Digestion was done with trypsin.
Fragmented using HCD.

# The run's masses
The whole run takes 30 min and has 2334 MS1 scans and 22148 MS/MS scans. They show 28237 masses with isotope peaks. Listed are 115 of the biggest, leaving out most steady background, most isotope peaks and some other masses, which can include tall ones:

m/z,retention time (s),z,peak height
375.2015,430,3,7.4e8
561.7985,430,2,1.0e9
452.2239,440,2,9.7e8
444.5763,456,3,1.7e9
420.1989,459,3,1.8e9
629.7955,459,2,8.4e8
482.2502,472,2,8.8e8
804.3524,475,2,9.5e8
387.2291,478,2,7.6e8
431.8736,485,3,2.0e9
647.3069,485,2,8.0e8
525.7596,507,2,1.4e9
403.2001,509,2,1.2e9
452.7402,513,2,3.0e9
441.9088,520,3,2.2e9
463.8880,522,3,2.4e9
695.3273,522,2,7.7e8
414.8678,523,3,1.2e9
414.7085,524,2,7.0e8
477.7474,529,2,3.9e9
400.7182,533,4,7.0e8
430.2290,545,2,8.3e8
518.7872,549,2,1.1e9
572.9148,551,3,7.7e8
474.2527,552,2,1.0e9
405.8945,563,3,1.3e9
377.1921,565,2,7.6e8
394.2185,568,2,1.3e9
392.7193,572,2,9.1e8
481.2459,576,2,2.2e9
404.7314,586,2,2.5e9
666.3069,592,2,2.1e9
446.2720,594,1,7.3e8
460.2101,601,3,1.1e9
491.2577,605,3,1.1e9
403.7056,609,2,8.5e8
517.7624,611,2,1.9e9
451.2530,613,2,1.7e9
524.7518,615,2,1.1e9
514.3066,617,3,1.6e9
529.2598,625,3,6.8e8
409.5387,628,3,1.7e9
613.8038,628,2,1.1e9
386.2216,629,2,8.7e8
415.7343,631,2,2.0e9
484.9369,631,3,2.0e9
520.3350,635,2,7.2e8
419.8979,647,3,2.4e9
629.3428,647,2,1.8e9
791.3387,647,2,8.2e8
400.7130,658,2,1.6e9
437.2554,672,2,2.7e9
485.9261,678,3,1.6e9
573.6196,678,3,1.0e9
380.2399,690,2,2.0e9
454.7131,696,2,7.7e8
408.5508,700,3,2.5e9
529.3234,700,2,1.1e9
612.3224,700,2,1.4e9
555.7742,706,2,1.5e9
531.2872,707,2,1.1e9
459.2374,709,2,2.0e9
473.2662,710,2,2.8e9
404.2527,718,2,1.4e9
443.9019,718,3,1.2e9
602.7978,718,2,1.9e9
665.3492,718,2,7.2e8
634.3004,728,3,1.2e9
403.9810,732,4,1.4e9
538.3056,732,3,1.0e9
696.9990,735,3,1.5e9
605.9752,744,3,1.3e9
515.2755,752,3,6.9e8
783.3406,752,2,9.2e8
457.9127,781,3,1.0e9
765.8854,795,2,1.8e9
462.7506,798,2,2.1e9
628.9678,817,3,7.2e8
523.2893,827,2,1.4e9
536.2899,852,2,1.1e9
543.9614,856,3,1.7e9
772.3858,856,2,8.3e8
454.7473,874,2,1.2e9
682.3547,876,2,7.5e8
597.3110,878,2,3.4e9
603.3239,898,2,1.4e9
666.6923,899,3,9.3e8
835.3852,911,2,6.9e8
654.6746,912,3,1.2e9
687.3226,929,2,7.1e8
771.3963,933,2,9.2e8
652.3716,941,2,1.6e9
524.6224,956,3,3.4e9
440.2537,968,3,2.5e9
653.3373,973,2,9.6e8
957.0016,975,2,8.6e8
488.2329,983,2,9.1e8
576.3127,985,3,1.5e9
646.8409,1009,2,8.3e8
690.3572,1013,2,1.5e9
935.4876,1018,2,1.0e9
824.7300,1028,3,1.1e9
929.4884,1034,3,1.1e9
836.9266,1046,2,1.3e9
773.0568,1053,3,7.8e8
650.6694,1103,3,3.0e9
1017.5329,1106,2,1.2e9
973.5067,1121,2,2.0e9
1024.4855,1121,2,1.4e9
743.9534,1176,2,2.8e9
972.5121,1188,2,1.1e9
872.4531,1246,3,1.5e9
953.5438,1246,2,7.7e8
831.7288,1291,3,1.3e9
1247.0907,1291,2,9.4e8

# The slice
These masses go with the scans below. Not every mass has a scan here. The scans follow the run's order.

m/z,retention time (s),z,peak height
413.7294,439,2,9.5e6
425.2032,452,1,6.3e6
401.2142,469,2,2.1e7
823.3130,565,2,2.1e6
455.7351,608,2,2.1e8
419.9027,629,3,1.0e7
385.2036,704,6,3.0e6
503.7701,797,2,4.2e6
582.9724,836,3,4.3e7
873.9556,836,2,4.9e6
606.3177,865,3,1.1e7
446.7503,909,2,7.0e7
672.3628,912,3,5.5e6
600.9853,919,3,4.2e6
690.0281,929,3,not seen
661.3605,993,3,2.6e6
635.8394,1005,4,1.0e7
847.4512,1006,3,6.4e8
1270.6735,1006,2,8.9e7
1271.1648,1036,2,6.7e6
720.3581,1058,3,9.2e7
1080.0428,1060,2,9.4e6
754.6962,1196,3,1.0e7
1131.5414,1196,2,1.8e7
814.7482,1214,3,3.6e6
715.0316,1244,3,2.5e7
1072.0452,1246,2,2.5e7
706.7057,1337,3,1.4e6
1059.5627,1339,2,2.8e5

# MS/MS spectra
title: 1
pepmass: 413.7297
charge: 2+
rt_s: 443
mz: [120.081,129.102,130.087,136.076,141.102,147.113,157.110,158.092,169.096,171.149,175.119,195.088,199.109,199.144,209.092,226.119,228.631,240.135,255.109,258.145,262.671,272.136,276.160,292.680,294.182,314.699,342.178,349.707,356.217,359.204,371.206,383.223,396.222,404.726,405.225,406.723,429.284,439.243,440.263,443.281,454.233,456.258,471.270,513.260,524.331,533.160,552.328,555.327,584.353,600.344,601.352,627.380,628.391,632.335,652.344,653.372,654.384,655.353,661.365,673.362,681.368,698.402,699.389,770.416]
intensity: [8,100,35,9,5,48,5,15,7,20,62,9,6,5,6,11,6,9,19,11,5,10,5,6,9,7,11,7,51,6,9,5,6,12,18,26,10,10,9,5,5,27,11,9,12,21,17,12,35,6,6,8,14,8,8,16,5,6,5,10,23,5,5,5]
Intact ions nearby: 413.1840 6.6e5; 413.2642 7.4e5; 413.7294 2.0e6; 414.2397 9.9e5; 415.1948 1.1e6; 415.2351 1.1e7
ID: QNLQPAR, 65%
Assignments: {"y1-H2O": 157.110, "y1-NH3": 158.092, "y1": 175.119, "y5++": 292.680, "y6++": 349.707, "precursor-H2O++": 404.726, "y4": 471.270, "y5": 584.353, "b6": 652.344, "y6-NH3": 681.368, "y6": 698.402}

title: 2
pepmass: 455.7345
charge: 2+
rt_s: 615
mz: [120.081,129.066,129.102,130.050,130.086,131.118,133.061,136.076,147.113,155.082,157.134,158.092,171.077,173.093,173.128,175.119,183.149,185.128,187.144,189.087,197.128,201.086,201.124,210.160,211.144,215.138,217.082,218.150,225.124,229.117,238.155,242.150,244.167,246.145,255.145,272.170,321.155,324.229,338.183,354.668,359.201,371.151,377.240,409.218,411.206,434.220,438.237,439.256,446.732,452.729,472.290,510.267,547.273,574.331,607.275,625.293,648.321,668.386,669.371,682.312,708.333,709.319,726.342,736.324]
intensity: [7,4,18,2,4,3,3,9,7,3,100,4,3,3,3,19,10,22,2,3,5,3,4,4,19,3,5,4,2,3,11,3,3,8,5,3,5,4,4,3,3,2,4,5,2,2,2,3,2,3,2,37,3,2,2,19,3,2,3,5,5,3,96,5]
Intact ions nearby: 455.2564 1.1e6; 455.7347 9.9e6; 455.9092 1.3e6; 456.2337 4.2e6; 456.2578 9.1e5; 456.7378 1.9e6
ID: unidentified

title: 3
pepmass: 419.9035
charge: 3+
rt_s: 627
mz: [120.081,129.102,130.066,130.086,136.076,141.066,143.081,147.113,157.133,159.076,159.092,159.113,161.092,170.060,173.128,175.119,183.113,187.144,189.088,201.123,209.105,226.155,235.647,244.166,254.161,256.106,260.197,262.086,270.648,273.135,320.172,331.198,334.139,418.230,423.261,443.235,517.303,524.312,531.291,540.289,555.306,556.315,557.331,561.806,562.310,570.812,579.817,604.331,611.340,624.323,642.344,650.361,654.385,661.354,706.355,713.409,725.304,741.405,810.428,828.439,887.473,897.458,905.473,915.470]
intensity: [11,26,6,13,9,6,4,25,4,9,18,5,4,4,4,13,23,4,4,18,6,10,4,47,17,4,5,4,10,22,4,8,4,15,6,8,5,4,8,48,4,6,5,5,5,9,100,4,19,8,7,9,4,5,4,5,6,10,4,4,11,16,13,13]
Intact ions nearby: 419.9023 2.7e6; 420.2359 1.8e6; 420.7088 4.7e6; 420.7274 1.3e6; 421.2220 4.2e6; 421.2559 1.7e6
ID: VPRPFGSVSSPK, 99%
Assignments: {"imm F": 120.081, "y1-H2O": 129.102, "y1-NH3": 130.086, "y1": 147.113, "y2-H2O": 226.155, "y2": 244.166, "y3": 331.198, "y4": 418.230, "y5": 517.303, "y10++": 531.291, "PRPFG internal": 555.306, "y11-H2O++": 570.812, "y11++": 579.817, "y6": 604.331, "y7": 661.354, "a7": 713.409, "b7": 741.405, "y9": 905.473}

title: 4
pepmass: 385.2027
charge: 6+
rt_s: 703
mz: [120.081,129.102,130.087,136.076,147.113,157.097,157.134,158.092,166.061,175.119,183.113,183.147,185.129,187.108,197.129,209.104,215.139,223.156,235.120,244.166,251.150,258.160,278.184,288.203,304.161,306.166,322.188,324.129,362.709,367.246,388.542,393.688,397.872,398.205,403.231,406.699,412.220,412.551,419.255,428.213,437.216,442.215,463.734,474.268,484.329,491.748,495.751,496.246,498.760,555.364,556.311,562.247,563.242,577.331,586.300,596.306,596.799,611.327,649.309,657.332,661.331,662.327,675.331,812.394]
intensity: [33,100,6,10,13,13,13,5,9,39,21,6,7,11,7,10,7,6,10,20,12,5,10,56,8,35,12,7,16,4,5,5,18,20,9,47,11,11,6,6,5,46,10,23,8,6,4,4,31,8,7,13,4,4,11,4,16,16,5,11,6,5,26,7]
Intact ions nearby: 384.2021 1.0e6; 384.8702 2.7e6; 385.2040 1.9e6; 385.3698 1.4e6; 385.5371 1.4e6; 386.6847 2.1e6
ID: QVVPHEHRPEMELLHADLR, 90%
Assignments: {"y1-NH3": 158.092, "y1": 175.119, "y2": 288.203, "y5++": 306.166, "LHA internal": 322.188, "HAD internal": 324.129, "y6++": 362.709, "y3": 403.231, "y7++": 419.255, "LHAD internal": 437.216, "y4": 474.268, "b10-H2O++": 596.306, "b10-NH3++": 596.799, "y5": 611.327}

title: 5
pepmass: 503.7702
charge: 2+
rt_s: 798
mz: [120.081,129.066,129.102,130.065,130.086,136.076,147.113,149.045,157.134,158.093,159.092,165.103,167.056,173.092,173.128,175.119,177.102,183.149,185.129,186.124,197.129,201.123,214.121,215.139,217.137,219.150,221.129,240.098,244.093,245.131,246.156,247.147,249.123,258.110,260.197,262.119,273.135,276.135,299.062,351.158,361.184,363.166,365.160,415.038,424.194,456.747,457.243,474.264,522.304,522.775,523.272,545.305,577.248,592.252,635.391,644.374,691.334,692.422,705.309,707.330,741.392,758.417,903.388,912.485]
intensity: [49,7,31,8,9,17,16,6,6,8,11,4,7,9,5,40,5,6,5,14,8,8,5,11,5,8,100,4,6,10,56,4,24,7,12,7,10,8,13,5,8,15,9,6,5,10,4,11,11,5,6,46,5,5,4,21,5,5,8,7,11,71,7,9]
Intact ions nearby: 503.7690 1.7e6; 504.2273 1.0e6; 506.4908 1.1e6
ID: TFNVALDAR, 99%
Assignments: {"imm F": 120.081, "AL-CO internal": 157.134, "y1-NH3": 158.093, "y1": 175.119, "AL internal": 185.129, "NV-CO internal": 186.124, "NV internal": 214.121, "a2": 221.129, "y2": 246.156, "b2": 249.123, "FN internal": 262.119, "y3": 361.184, "b3": 363.166, "y4-NH3": 457.243, "y4": 474.264, "y5": 545.305, "y6": 644.374, "y7-NH3": 741.392, "y7": 758.417}

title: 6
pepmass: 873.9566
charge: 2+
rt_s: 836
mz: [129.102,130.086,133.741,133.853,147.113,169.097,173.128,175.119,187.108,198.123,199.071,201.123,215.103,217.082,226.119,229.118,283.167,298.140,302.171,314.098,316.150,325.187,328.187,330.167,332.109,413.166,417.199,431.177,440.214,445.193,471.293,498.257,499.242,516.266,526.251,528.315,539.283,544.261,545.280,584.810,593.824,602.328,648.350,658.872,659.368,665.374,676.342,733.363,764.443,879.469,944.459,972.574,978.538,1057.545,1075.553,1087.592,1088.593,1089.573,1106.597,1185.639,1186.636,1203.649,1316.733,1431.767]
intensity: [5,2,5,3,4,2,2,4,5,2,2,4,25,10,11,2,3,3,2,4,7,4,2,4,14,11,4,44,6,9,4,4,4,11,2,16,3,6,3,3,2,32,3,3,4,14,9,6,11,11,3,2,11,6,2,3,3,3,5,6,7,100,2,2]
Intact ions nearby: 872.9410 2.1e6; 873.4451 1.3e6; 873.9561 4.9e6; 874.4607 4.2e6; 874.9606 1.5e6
ID: VDTDIPQVDVHGPNLK, 99%
Assignments: {"y1-H2O": 129.102, "y1-NH3": 130.086, "y1": 147.113, "a2": 187.108, "PQ-CO internal": 198.123, "DT-H2O internal": 199.071, "DI-CO internal": 201.123, "b2": 215.103, "DT internal": 217.082, "PQ internal": 226.119, "DI internal": 229.118, "b3-H2O": 298.140, "DTD-H2O internal": 314.098, "b3": 316.150, "PQV internal": 325.187, "TDI internal": 330.167, "DTD internal": 332.109, "b4-H2O": 413.166, "b4": 431.177, "PQVD internal": 440.214, "DTDI internal": 445.193, "y4": 471.293, "a5": 516.266, "b5-H2O": 526.251, "y5": 528.315, "PQVDV internal": 539.283, "b5": 544.261, "y11++": 602.328, "y6-NH3": 648.350, "y12++": 658.872, "y12++ 13C": 659.368, "y6": 665.374, "PQVDVH internal": 676.342, "y7": 764.443, "y8": 879.469, "y9": 978.538, "y10-H2O": 1088.593, "y10-NH3": 1089.573, "y10": 1106.597, "y11-H2O": 1185.639, "y11-H2O 13C": 1186.636, "y11": 1203.649, "y12": 1316.733, "y13": 1431.767}

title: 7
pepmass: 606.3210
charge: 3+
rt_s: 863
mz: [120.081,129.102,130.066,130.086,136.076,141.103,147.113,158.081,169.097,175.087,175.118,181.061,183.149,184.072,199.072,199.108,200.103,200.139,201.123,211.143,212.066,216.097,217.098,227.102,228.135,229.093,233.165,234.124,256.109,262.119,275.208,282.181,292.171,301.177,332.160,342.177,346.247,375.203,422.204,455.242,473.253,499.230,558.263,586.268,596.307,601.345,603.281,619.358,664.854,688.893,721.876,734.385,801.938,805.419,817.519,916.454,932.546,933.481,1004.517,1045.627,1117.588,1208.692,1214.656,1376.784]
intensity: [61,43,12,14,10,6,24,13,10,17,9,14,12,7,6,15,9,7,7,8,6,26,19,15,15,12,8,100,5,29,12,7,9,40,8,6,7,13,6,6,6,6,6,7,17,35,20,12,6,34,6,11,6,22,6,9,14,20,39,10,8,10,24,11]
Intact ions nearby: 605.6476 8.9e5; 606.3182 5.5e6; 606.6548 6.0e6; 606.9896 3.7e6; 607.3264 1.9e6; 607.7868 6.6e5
ID: NFINNPLAQADW(ox)AAKK, 40%
Assignments: {"imm F": 120.081, "y1-H2O": 129.102, "y1-NH3": 130.086, "y1": 147.113, "PL-CO internal": 183.149, "AQ internal": 200.103, "AK internal": 200.139, "PL internal": 211.143, "IN internal": 228.135, "NN internal": 229.093, "a2": 234.124, "b2": 262.119, "y2": 275.208, "PLA internal": 282.181, "INN internal": 342.177, "y3": 346.247, "b3": 375.203, "W(ox)AAK internal": 473.253, "b5-NH3": 586.268, "PLAQAD internal": 596.307, "y5": 619.358, "y12++": 664.854, "y13++": 721.876, "y6": 734.385, "y7": 805.419, "y8-NH3": 916.454, "y8": 933.481, "y9": 1004.517, "y11": 1214.656}

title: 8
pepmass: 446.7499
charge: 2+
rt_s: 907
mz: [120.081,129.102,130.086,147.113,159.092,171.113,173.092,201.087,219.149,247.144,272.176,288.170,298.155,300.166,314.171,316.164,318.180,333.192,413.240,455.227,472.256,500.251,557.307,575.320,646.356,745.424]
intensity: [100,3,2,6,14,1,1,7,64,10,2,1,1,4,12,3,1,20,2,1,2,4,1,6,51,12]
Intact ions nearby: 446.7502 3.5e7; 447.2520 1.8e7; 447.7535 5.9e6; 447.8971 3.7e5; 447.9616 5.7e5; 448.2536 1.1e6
ID: FVAELWK, 80%
Assignments: {"imm F": 120.081, "y1-H2O": 129.102, "y1-NH3": 130.086, "y1": 147.113, "imm W": 159.092, "VA internal": 171.113, "AE-CO internal": 173.092, "AE internal": 201.087, "a2": 219.149, "b2": 247.144, "AEL internal": 314.171, "y2-NH3": 316.164, "b3": 318.180, "y2": 333.192, "VAEL internal": 413.240, "AELW internal": 500.251, "y4-H2O": 557.307, "y4": 575.320, "y5": 646.356, "y6": 745.424}

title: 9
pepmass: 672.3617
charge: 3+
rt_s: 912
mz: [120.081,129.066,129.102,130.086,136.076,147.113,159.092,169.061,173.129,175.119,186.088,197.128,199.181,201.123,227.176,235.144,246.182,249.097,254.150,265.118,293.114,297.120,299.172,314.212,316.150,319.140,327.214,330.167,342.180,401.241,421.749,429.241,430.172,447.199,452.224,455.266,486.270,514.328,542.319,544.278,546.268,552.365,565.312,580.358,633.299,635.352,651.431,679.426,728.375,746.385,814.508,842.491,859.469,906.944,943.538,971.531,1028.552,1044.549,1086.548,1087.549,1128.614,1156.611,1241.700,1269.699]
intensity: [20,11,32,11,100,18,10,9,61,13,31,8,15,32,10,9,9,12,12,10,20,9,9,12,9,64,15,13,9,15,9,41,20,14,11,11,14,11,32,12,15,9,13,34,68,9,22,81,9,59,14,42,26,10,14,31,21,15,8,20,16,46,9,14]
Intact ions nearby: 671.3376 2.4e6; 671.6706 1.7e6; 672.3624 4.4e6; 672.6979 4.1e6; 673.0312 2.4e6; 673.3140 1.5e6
ID: GLRPGVVYEGQLISVQHY, 99%
Assignments: {"imm Y": 136.076, "IS-CO internal": 173.129, "GQ internal": 186.088, "LI-CO internal": 199.181, "IS internal": 201.123, "LI internal": 227.176, "PGV internal": 254.150, "YE-CO internal": 265.118, "YE internal": 293.114, "GQL internal": 299.172, "y2": 319.140, "b3": 327.214, "b8++": 421.749, "y3-NH3": 430.172, "y3": 447.199, "SVQH internal": 452.224, "b9++": 486.270, "y4": 546.268, "a6": 552.365, "b6": 580.358, "y5": 633.299, "b12++": 635.352, "a7": 651.431, "b7": 679.426, "y6-H2O": 728.375, "y6": 746.385, "b8": 842.491, "y7": 859.469, "a9": 943.538, "b9": 971.531, "b10": 1028.552, "y9": 1044.549, "a11": 1128.614, "b11": 1156.611, "a12": 1241.700, "b12": 1269.699}

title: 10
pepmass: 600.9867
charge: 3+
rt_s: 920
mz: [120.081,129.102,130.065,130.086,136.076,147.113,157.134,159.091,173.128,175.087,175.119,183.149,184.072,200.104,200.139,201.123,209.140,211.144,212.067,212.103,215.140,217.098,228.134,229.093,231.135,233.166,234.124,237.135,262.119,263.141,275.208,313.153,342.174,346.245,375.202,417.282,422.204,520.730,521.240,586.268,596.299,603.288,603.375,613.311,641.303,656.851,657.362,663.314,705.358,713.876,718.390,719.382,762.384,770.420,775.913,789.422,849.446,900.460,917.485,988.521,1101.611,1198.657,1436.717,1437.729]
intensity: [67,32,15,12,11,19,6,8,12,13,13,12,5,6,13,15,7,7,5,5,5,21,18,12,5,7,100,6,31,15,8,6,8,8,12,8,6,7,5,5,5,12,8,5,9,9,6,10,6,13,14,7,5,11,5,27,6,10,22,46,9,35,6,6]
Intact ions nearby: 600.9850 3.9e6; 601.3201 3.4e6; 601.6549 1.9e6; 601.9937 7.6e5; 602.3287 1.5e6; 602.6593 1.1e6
ID: NFINNPLAQADWAAKK, 99%
Assignments: {"imm F": 120.081, "y1-H2O": 129.102, "y1-NH3": 130.086, "y1": 147.113, "imm W": 159.091, "PL-CO internal": 183.149, "AQ internal": 200.104, "AK internal": 200.139, "PL internal": 211.144, "NP internal": 212.103, "IN internal": 228.134, "NN internal": 229.093, "a2": 234.124, "b2": 262.119, "y2": 275.208, "INN internal": 342.174, "y3": 346.245, "b3": 375.202, "y4": 417.282, "b5": 603.288, "y12++": 656.851, "y13-NH3++": 705.358, "y13++": 713.876, "y6": 718.390, "y14++": 770.420, "y7": 789.422, "y8-NH3": 900.460, "y8": 917.485, "y9": 988.521, "y10": 1101.611, "y11": 1198.657}

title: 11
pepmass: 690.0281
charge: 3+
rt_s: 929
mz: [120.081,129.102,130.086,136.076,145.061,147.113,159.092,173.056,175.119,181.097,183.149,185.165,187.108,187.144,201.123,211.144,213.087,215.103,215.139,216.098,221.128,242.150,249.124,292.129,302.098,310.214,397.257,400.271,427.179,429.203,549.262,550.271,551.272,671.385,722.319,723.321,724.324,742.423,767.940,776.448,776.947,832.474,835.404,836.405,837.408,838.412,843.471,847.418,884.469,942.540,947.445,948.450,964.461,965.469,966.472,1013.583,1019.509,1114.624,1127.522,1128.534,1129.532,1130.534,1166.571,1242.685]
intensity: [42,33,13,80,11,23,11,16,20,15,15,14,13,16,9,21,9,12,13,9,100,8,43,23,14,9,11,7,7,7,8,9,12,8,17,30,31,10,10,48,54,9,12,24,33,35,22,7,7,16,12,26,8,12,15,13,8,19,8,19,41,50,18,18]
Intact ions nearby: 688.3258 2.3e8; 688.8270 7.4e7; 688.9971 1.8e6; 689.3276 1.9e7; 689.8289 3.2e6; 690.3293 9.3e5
ID: not identified

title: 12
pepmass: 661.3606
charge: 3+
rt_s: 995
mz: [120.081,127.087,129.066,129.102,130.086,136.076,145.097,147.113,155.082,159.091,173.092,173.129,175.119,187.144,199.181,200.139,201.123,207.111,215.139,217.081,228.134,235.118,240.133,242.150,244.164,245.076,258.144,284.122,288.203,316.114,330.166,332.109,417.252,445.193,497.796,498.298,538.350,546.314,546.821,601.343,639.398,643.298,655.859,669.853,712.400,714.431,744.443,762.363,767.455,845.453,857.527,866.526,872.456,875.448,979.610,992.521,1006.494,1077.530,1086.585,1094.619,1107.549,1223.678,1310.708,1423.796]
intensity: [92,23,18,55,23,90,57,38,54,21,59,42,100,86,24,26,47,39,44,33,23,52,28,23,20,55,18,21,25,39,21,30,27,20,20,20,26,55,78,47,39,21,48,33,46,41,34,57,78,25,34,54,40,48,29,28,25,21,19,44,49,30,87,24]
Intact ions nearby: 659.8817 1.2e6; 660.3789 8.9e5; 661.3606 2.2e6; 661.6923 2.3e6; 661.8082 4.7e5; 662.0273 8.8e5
ID: ATEGSIISEDLVQTHLLR, 99%
Assignments: {"a2": 145.097, "b2-H2O": 155.082, "b2": 173.092, "y1": 175.119, "GSI-H2O internal": 240.133, "GSI internal": 258.144, "b3-H2O": 284.122, "y2": 288.203, "ISE internal": 330.166, "SED internal": 332.109, "ISED internal": 445.193, "y4": 538.350, "y5": 639.398, "y11++": 655.859, "y12++": 712.400, "y6": 767.455, "y7": 866.526, "y8": 979.610, "y9": 1094.619, "y10": 1223.678, "y11": 1310.708, "y12": 1423.796}

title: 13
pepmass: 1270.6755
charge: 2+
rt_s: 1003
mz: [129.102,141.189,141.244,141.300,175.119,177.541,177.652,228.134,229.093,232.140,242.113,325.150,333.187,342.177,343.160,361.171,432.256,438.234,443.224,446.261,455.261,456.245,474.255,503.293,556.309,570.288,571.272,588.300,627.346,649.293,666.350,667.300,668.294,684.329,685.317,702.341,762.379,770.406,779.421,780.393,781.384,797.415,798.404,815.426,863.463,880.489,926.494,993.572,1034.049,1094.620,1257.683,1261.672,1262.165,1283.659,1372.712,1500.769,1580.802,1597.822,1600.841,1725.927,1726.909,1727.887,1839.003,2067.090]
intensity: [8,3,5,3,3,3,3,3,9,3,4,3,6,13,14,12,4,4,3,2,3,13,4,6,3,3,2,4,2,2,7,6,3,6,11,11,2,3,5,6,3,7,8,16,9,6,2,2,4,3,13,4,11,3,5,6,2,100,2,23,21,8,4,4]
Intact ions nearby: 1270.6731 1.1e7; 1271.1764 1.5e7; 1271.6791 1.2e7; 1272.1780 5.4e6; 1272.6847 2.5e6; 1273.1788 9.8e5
ID: STATINNIKPGADYTITLYAVTGR, 99%
Assignments: {"y1": 175.119, "IN internal": 228.134, "NN internal": 229.093, "y2": 232.140, "b3-H2O": 242.113, "y3": 333.187, "INN internal": 342.177, "b4-H2O": 343.160, "b4": 361.171, "y4": 432.256, "TINN internal": 443.224, "a5": 446.261, "INNI internal": 455.261, "b5-H2O": 456.245, "b5": 474.255, "y5": 503.293, "b6-H2O": 570.288, "b6-NH3": 571.272, "b6": 588.300, "y6": 666.350, "b7-H2O": 684.329, "b7-NH3": 685.317, "b7": 702.341, "b8-H2O": 797.415, "b8-NH3": 798.404, "b8": 815.426, "y16++": 863.463, "y8": 880.489, "b9-NH3": 926.494, "y9": 993.572, "y19++": 1034.049, "y10": 1094.620, "y11": 1257.683, "precursor-H2O++": 1261.672, "precursor-NH3++": 1262.165, "b13": 1283.659, "y12": 1372.712, "y14": 1500.769, "y15-NH3": 1580.802, "y15": 1597.822, "y16": 1725.927, "y17": 1839.003, "y19": 2067.090}

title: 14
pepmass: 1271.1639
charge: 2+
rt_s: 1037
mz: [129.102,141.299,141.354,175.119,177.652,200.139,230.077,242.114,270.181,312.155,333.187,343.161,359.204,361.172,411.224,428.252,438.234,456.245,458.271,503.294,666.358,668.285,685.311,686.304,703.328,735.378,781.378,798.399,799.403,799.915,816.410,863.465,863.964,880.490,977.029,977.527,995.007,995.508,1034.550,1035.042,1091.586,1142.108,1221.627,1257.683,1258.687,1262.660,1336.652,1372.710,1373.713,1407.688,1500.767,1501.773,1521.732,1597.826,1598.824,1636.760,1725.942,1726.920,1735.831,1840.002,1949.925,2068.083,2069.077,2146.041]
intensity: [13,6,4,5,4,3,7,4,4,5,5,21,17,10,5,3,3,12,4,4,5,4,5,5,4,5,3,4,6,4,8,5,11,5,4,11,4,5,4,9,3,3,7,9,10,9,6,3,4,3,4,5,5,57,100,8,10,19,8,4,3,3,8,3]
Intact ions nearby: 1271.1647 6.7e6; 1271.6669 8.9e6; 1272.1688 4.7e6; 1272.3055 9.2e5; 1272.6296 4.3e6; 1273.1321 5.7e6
Relative to scan 13, this peptide measures about 0.98 Da heavier. The peaks in common include scan 13's y6, y8, y11, y12, y14, y15, y16 and y16++. Moved by the same mass, divided by the ion's charge: that scan's b7 to 703.328, b8 to 816.410, y19 to 2068.083, y19++ to 1034.550.
ID: STATINN(deam)IKPGADYTITLYAVTGR, 60%; STATIN(deam)NIKPGADYTITLYAVTGR, 40%
Localization is not certain.
Assignments, taking the likeliest candidate: {"y1": 175.119, "NN(deam) internal": 230.077, "b3-H2O": 242.114, "y3": 333.187, "b4-H2O": 343.161, "b4": 361.172, "b5-H2O": 456.245, "y5": 503.294, "y6": 666.358, "b7-H2O": 685.311, "b7-NH3": 686.304, "b7": 703.328, "b8-H2O": 798.399, "y15++": 799.403, "b8": 816.410, "y16++": 863.465, "y8": 880.490, "y18++": 977.527, "y19++": 1034.550, "y11": 1257.683, "y11 13C": 1258.687, "precursor-NH3++": 1262.660, "y12": 1372.710, "y12 13C": 1373.713, "y14": 1500.767, "y14 13C": 1501.773, "y15": 1597.826, "y15 13C": 1598.824, "y16": 1725.942, "y19": 2068.083}

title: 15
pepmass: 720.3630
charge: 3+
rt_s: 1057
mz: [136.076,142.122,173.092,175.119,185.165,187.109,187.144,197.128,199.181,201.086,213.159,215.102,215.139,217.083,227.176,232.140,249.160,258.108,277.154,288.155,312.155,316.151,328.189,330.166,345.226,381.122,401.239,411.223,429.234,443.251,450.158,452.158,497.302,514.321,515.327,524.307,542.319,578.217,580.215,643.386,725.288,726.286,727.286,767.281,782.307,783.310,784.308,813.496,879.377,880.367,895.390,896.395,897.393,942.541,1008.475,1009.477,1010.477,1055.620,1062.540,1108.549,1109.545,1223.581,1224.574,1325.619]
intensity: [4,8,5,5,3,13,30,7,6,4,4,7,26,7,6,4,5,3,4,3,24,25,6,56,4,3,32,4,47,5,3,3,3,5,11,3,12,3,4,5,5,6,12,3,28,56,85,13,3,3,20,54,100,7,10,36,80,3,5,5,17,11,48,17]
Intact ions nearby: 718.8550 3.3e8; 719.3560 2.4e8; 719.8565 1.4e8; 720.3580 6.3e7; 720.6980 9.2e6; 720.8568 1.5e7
ID: AETAGEAQQAM(ox)LEGLQGILGR, 90%
Assignments: {"a2": 173.092, "y1": 175.119, "b2": 201.086, "y2": 232.140, "y3": 345.226, "y5": 515.327, "y6": 643.386, "y8": 813.496, "y9": 942.541, "y10": 1055.620}

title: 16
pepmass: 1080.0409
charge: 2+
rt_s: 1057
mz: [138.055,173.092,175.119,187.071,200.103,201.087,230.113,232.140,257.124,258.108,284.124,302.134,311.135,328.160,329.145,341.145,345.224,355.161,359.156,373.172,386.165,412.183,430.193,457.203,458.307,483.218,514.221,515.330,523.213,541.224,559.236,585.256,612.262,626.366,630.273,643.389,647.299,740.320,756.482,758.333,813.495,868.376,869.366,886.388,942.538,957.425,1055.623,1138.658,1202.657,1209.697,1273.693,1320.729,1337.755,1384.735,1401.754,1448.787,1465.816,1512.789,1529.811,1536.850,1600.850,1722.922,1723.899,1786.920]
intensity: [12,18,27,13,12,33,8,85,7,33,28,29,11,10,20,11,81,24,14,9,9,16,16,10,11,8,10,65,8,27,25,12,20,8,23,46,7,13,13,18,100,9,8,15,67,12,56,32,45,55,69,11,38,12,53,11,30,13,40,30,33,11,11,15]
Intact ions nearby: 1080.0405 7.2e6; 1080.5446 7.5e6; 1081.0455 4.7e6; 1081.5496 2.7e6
The same neutral mass as scan 15, at another charge and at about the same time. Recurring here: that scan's y1, y2, y3, y5, y6, y8, y9 and y10.
ID: AETAGEAQQAM(ox)LEGLQGILGR, 99%
Assignments: {"a2": 173.092, "y1": 175.119, "GE internal": 187.071, "AQ internal": 200.103, "b2": 201.087, "TAG internal": 230.113, "y2": 232.140, "QQ internal": 257.124, "AGE internal": 258.108, "b3-H2O": 284.124, "b3": 302.134, "EAQ-H2O internal": 311.135, "AQQ internal": 328.160, "EAQ internal": 329.145, "y3": 345.224, "b4-H2O": 355.161, "ETAG internal": 359.156, "b4": 373.172, "GEAQ internal": 386.165, "b5-H2O": 412.183, "b5": 430.193, "EAQQ internal": 457.203, "y4": 458.307, "y5": 515.330, "b6-H2O": 541.224, "b6": 559.236, "b7-H2O": 612.262, "y6-NH3": 626.366, "b7": 630.273, "y6": 643.389, "b8-H2O": 740.320, "b8": 758.333, "y8": 813.495, "b9-H2O": 868.376, "b9-NH3": 869.366, "b9": 886.388, "y9": 942.538, "b10": 957.425, "y10": 1055.623, "y11-CH4SO": 1138.658, "y11": 1202.657, "y12-CH4SO": 1209.697, "y12": 1273.693, "y13-CH4SO": 1337.755, "y13-NH3": 1384.735, "y13": 1401.754, "y14-CH4SO": 1465.816, "y14-NH3": 1512.789, "y14": 1529.811, "y15-CH4SO": 1536.850, "y15": 1600.850, "y17-CH4SO": 1722.922, "y17": 1786.920}

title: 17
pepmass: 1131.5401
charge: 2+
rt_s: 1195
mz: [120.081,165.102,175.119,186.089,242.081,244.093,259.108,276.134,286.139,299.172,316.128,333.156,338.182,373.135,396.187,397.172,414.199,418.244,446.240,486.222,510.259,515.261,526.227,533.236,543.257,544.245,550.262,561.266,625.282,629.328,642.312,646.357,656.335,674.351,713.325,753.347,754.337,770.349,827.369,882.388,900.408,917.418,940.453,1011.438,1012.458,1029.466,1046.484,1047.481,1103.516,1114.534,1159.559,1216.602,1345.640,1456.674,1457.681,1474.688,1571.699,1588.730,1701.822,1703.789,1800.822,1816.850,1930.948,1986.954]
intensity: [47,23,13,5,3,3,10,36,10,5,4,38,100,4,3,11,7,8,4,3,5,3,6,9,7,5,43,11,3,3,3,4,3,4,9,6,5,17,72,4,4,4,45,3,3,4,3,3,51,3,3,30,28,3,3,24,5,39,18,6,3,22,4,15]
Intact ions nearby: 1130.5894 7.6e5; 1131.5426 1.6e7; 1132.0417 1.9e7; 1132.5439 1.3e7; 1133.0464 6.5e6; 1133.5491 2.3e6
ID: FQGLDLNEELYLGGYPDYR, 99%
Assignments: {"imm F": 120.081, "y1": 175.119, "QG internal": 186.089, "NE internal": 244.093, "b2-NH3": 259.108, "b2": 276.134, "GLD internal": 286.139, "QGL internal": 299.172, "b3-NH3": 316.128, "b3": 333.156, "y2": 338.182, "NEE internal": 373.135, "QGLD internal": 414.199, "a4": 418.244, "b4": 446.240, "LNEE internal": 486.222, "y4-NH3": 533.236, "b5-H2O": 543.257, "b5-NH3": 544.245, "y4": 550.262, "b5": 561.266, "a6": 646.357, "b6-H2O": 656.335, "b6": 674.351, "y5": 713.325, "y6": 770.349, "y7": 827.369, "b8-NH3": 900.408, "y8": 940.453, "b9": 1046.484, "b9 13C": 1047.481, "y9": 1103.516, "b10": 1159.559, "y10": 1216.602, "y11": 1345.640, "y12-H2O": 1456.674, "y12-H2O 13C": 1457.681, "y12": 1474.688, "y13-NH3": 1571.699, "y13": 1588.730, "y14": 1701.822, "y15": 1816.850, "y17": 1986.954}

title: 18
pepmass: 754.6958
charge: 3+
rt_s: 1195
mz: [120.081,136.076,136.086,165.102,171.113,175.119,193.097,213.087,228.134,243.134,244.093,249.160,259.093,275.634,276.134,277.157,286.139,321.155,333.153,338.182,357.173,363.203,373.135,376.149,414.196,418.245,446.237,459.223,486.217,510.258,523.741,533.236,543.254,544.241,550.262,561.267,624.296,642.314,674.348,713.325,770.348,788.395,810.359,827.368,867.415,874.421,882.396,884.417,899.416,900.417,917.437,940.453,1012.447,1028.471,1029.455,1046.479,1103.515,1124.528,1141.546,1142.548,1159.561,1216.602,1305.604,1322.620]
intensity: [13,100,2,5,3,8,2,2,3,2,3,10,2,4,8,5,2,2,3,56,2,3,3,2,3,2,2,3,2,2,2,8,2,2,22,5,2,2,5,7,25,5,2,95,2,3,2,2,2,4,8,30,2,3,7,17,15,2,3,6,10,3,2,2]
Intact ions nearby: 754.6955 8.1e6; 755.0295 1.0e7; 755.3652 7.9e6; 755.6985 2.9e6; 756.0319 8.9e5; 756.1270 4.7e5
The same neutral mass as scan 17, at another charge and at about the same time. Shared peaks include scan 17's y2, y4, y5, y6, y7, y8, y9 and y10.
ID: FQGLDLNEELYLGGYPDYR, 99%
Assignments: {"imm F": 120.081, "imm Y": 136.076, "GL internal": 171.113, "y1": 175.119, "PD internal": 213.087, "LN internal": 228.134, "EL internal": 243.134, "NE internal": 244.093, "LY-CO internal": 249.160, "EE internal": 259.093, "y4++": 275.634, "b2": 276.134, "LY internal": 277.157, "GLD internal": 286.139, "y2-NH3": 321.155, "b3": 333.153, "y2": 338.182, "NEE internal": 373.135, "YPD internal": 376.149, "QGLD internal": 414.196, "a4": 418.245, "b4": 446.237, "LNEE internal": 486.217, "y4-NH3": 533.236, "b5-H2O": 543.254, "b5-NH3": 544.241, "y4": 550.262, "b5": 561.267, "b6": 674.348, "y5": 713.325, "y6": 770.348, "b7": 788.395, "y7": 827.368, "b8-NH3": 900.417, "b8": 917.437, "y8": 940.453, "b9-H2O": 1028.471, "b9-NH3": 1029.455, "b9": 1046.479, "y9": 1103.515, "b10-H2O": 1141.546, "b10": 1159.561, "y10": 1216.602, "b11-NH3": 1305.604, "b11": 1322.620}

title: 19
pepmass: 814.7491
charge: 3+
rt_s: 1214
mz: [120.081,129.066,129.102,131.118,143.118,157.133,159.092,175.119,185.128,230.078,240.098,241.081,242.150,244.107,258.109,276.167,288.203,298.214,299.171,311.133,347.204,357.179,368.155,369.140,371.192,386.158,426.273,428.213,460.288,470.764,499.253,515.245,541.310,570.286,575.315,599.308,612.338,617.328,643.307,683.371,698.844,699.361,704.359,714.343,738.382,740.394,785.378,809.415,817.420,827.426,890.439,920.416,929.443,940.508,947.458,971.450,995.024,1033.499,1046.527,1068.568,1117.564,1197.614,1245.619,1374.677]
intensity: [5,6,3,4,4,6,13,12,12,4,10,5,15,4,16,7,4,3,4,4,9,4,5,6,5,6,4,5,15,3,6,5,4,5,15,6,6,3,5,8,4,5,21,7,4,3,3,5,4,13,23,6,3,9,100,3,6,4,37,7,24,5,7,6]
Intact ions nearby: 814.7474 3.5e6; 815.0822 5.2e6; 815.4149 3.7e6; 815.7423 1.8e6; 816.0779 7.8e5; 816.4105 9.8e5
ID: LALQDAASGLQEQAVGWEDLATR, 99%
Assignments: {"a2": 157.133, "imm W": 159.092, "y1": 175.119, "b2": 185.128, "QE-H2O internal": 240.098, "LQ internal": 242.150, "GW internal": 244.107, "QE internal": 258.109, "y2": 276.167, "b3": 298.214, "GLQ internal": 299.171, "y3": 347.204, "LQD internal": 357.179, "LQE internal": 371.192, "b4": 426.273, "ALQD internal": 428.213, "y4": 460.288, "LQEQ internal": 499.253, "y5": 575.315, "b6": 612.338, "b7": 683.371, "y6": 704.359, "b9-H2O": 809.415, "b9": 827.426, "y7": 890.439, "y8-H2O": 929.443, "b10": 940.508, "y8": 947.458, "y9": 1046.527, "b11": 1068.568, "y10": 1117.564, "b12": 1197.614, "y11": 1245.619, "y12": 1374.677}

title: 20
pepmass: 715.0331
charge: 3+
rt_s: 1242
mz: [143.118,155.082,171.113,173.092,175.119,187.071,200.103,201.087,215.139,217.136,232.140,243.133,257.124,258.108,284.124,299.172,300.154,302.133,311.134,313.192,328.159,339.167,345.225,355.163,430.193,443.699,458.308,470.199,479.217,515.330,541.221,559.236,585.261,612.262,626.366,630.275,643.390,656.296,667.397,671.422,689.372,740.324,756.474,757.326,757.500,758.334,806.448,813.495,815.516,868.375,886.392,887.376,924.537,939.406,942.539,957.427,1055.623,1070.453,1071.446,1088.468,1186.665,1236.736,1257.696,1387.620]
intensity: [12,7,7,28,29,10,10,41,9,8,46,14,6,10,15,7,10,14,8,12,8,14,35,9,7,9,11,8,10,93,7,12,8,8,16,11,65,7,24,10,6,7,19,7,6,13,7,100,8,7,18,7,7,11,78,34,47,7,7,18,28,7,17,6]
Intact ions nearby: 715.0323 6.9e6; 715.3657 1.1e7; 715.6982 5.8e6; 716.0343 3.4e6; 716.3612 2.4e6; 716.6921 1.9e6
Against scan 15, this peptide measures about 15.99 Da lighter. Recurring here: scan 15's y1, y2, y3, y5, y6, y8, y9 and y10.
ID: AETAGEAQQAMLEGLQGILGR, 99%
Assignments: {"GL-CO internal": 143.118, "GL internal": 171.113, "a2": 173.092, "y1": 175.119, "GE internal": 187.071, "AQ internal": 200.103, "b2": 201.087, "LE-CO internal": 215.139, "y2": 232.140, "LE internal": 243.133, "QQ internal": 257.124, "AGE internal": 258.108, "b3-H2O": 284.124, "GLQ internal": 299.172, "LEG internal": 300.154, "b3": 302.133, "y3": 345.225, "b4-H2O": 355.163, "b5": 430.193, "y4": 458.308, "y5": 515.330, "b6-H2O": 541.221, "b6": 559.236, "b7-H2O": 612.262, "y6-NH3": 626.366, "b7": 630.275, "y6": 643.390, "b8-H2O": 740.324, "y7": 756.474, "b8": 758.334, "y8": 813.495, "b9-H2O": 868.375, "b9": 886.392, "y9": 942.539, "b10": 957.427, "y10": 1055.623, "b11-H2O": 1070.453, "b11-NH3": 1071.446, "b11": 1088.468, "y11": 1186.665, "y12": 1257.696, "b14": 1387.620}

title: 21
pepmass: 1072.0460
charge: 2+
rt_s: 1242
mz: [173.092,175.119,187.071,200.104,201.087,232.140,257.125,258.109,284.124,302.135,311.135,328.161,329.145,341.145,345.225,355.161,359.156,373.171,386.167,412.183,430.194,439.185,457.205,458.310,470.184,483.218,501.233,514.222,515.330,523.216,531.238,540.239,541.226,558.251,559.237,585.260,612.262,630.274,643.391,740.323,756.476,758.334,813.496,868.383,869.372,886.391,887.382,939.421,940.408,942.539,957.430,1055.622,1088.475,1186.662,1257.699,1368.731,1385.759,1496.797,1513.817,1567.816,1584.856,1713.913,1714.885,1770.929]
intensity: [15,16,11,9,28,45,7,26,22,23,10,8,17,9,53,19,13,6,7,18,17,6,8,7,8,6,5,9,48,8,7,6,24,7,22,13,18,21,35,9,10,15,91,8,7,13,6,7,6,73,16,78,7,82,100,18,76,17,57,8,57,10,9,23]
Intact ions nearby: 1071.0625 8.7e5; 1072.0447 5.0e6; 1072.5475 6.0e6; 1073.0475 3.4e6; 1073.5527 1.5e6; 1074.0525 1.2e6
The same neutral mass as scan 20, in a different charge state and at about the same time. The peaks in common include scan 20's y5, y6, y7, y8, y9, y10, y11 and y12.
ID: AETAGEAQQAMLEGLQGILGR, 99%
Assignments: {"a2": 173.092, "y1": 175.119, "GE internal": 187.071, "AQ internal": 200.104, "b2": 201.087, "y2": 232.140, "QQ internal": 257.125, "AGE internal": 258.109, "b3-H2O": 284.124, "b3": 302.135, "EAQ-H2O internal": 311.135, "AQQ internal": 328.161, "EAQ internal": 329.145, "y3": 345.225, "b4-H2O": 355.161, "ETAG internal": 359.156, "b4": 373.171, "GEAQ internal": 386.167, "b5-H2O": 412.183, "b5": 430.194, "EAQQ internal": 457.205, "y4": 458.310, "y5": 515.330, "a6": 531.238, "b6-H2O": 541.226, "b6": 559.237, "b7-H2O": 612.262, "b7": 630.274, "y6": 643.391, "b8-H2O": 740.323, "y7": 756.476, "b8": 758.334, "y8": 813.496, "b9-H2O": 868.383, "b9-NH3": 869.372, "b9": 886.391, "b10-H2O": 939.421, "b10-NH3": 940.408, "y9": 942.539, "b10": 957.430, "y10": 1055.622, "b11": 1088.475, "y11": 1186.662, "y12": 1257.699, "y13-NH3": 1368.731, "y13": 1385.759, "y14-NH3": 1496.797, "y14": 1513.817, "y15-NH3": 1567.816, "y15": 1584.856, "y17": 1770.929}

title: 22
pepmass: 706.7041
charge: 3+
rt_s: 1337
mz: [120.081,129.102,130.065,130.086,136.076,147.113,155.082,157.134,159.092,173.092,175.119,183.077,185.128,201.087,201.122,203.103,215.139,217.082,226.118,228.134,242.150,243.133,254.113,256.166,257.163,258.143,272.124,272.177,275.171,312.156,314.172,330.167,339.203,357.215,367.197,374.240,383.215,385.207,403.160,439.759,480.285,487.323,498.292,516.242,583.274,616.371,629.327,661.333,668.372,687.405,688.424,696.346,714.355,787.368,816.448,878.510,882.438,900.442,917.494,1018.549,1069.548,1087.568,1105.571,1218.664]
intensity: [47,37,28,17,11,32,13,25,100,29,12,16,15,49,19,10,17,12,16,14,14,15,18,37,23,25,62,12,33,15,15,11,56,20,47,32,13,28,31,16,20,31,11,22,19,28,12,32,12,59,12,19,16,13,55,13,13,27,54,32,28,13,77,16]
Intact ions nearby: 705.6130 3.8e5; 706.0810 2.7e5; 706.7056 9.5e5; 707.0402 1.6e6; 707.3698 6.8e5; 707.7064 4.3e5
ID: EAAILSEWLSTTEAELVQK, 99%
Assignments: {"y1-H2O": 129.102, "y1-NH3": 130.086, "y1": 147.113, "AI-CO internal": 157.134, "imm W": 159.092, "a2": 173.092, "b2-H2O": 183.077, "AI internal": 185.128, "b2": 201.087, "LS internal": 201.122, "TT internal": 203.103, "EL-CO internal": 215.139, "SE internal": 217.082, "VQ internal": 228.134, "EL internal": 243.133, "b3-H2O": 254.113, "AAI internal": 256.166, "y2-NH3": 258.143, "b3": 272.124, "y2": 275.171, "LSE-H2O internal": 312.156, "AEL internal": 314.172, "LSE internal": 330.167, "y3-NH3": 357.215, "b4-H2O": 367.197, "y3": 374.240, "b4": 385.207, "SEW internal": 403.160, "b5-H2O": 480.285, "y4": 487.323, "b5": 498.292, "LSEW internal": 516.242, "y5": 616.371, "y6": 687.405, "y7": 816.448, "b8-H2O": 882.438, "b8": 900.442, "y8": 917.494, "y9": 1018.549, "y10-H2O": 1087.568, "y10": 1105.571, "y11": 1218.664}

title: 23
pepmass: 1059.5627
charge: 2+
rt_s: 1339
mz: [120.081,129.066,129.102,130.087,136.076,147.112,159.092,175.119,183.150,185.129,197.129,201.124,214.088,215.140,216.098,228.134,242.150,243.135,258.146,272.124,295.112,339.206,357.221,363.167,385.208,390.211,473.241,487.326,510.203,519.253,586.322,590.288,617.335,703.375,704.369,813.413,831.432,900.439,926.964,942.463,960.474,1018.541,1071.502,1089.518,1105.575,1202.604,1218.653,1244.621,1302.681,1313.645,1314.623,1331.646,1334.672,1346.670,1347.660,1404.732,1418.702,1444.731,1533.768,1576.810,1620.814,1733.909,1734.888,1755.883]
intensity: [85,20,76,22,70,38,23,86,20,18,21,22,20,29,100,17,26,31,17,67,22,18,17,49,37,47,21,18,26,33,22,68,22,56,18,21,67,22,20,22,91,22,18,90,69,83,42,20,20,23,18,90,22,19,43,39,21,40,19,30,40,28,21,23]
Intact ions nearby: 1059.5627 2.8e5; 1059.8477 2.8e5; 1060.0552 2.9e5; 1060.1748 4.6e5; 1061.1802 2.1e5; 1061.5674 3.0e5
Same neutral mass as scan 22, in a different charge state and at about the same time. Recurring here: scan 22's b3, b4, b8, y1, y4, y9, y10 and y11.
ID: EAAILSEWLSTTEAELVQK, 90%
Assignments: {"y1-H2O": 129.102, "y1-NH3": 130.087, "y1": 147.112, "imm W": 159.092, "y2-NH3": 258.146, "b3": 272.124, "b4": 385.208, "y4": 487.326, "b8": 900.439, "y9": 1018.541, "y10": 1105.575, "y11": 1218.653, "y12": 1404.732, "y13": 1533.768, "y14": 1620.814, "y15": 1733.909}
Probably mixed in: TNFM(ox)YQVDTLKDM(ox)LLELEEQLAESQR, 3+, precursor 1059.51. Ions: y1 175.119, b2 216.098, b3 363.167, y3 390.211, b4 510.203, y4 519.253, y5 590.288, y6 703.375, y7 831.432, y8 960.474, y9 1089.518, y10 1202.604, y11 1331.646, y12 1444.731

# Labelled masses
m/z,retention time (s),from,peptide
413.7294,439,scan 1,QNLQPAR (uncertain)
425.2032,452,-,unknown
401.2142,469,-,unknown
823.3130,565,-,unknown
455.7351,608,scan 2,unknown
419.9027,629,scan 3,VPRPFGSVSSPK
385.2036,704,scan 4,QVVPHEHRPEMELLHADLR
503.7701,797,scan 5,TFNVALDAR
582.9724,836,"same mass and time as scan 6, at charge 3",VDTDIPQVDVHGPNLK
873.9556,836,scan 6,VDTDIPQVDVHGPNLK
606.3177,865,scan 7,NFINNPLAQADW(ox)AAKK (only a guess)
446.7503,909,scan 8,FVAELWK (uncertain)
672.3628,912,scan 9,GLRPGVVYEGQLISVQHY
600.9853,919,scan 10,NFINNPLAQADWAAKK
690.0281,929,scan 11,unknown
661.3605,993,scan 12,ATEGSIISEDLVQTHLLR
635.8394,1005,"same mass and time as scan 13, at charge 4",STATINNIKPGADYTITLYAVTGR
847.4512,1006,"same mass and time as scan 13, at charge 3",STATINNIKPGADYTITLYAVTGR
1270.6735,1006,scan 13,STATINNIKPGADYTITLYAVTGR
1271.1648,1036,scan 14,STATINN(deam)IKPGADYTITLYAVTGR (site uncertain)
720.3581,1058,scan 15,AETAGEAQQAM(ox)LEGLQGILGR
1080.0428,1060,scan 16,AETAGEAQQAM(ox)LEGLQGILGR
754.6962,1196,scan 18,FQGLDLNEELYLGGYPDYR
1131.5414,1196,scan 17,FQGLDLNEELYLGGYPDYR
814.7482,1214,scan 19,LALQDAASGLQEQAVGWEDLATR
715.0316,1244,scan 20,AETAGEAQQAMLEGLQGILGR
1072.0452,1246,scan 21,AETAGEAQQAMLEGLQGILGR
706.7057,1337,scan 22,EAAILSEWLSTTEAELVQK
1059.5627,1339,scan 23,EAAILSEWLSTTEAELVQK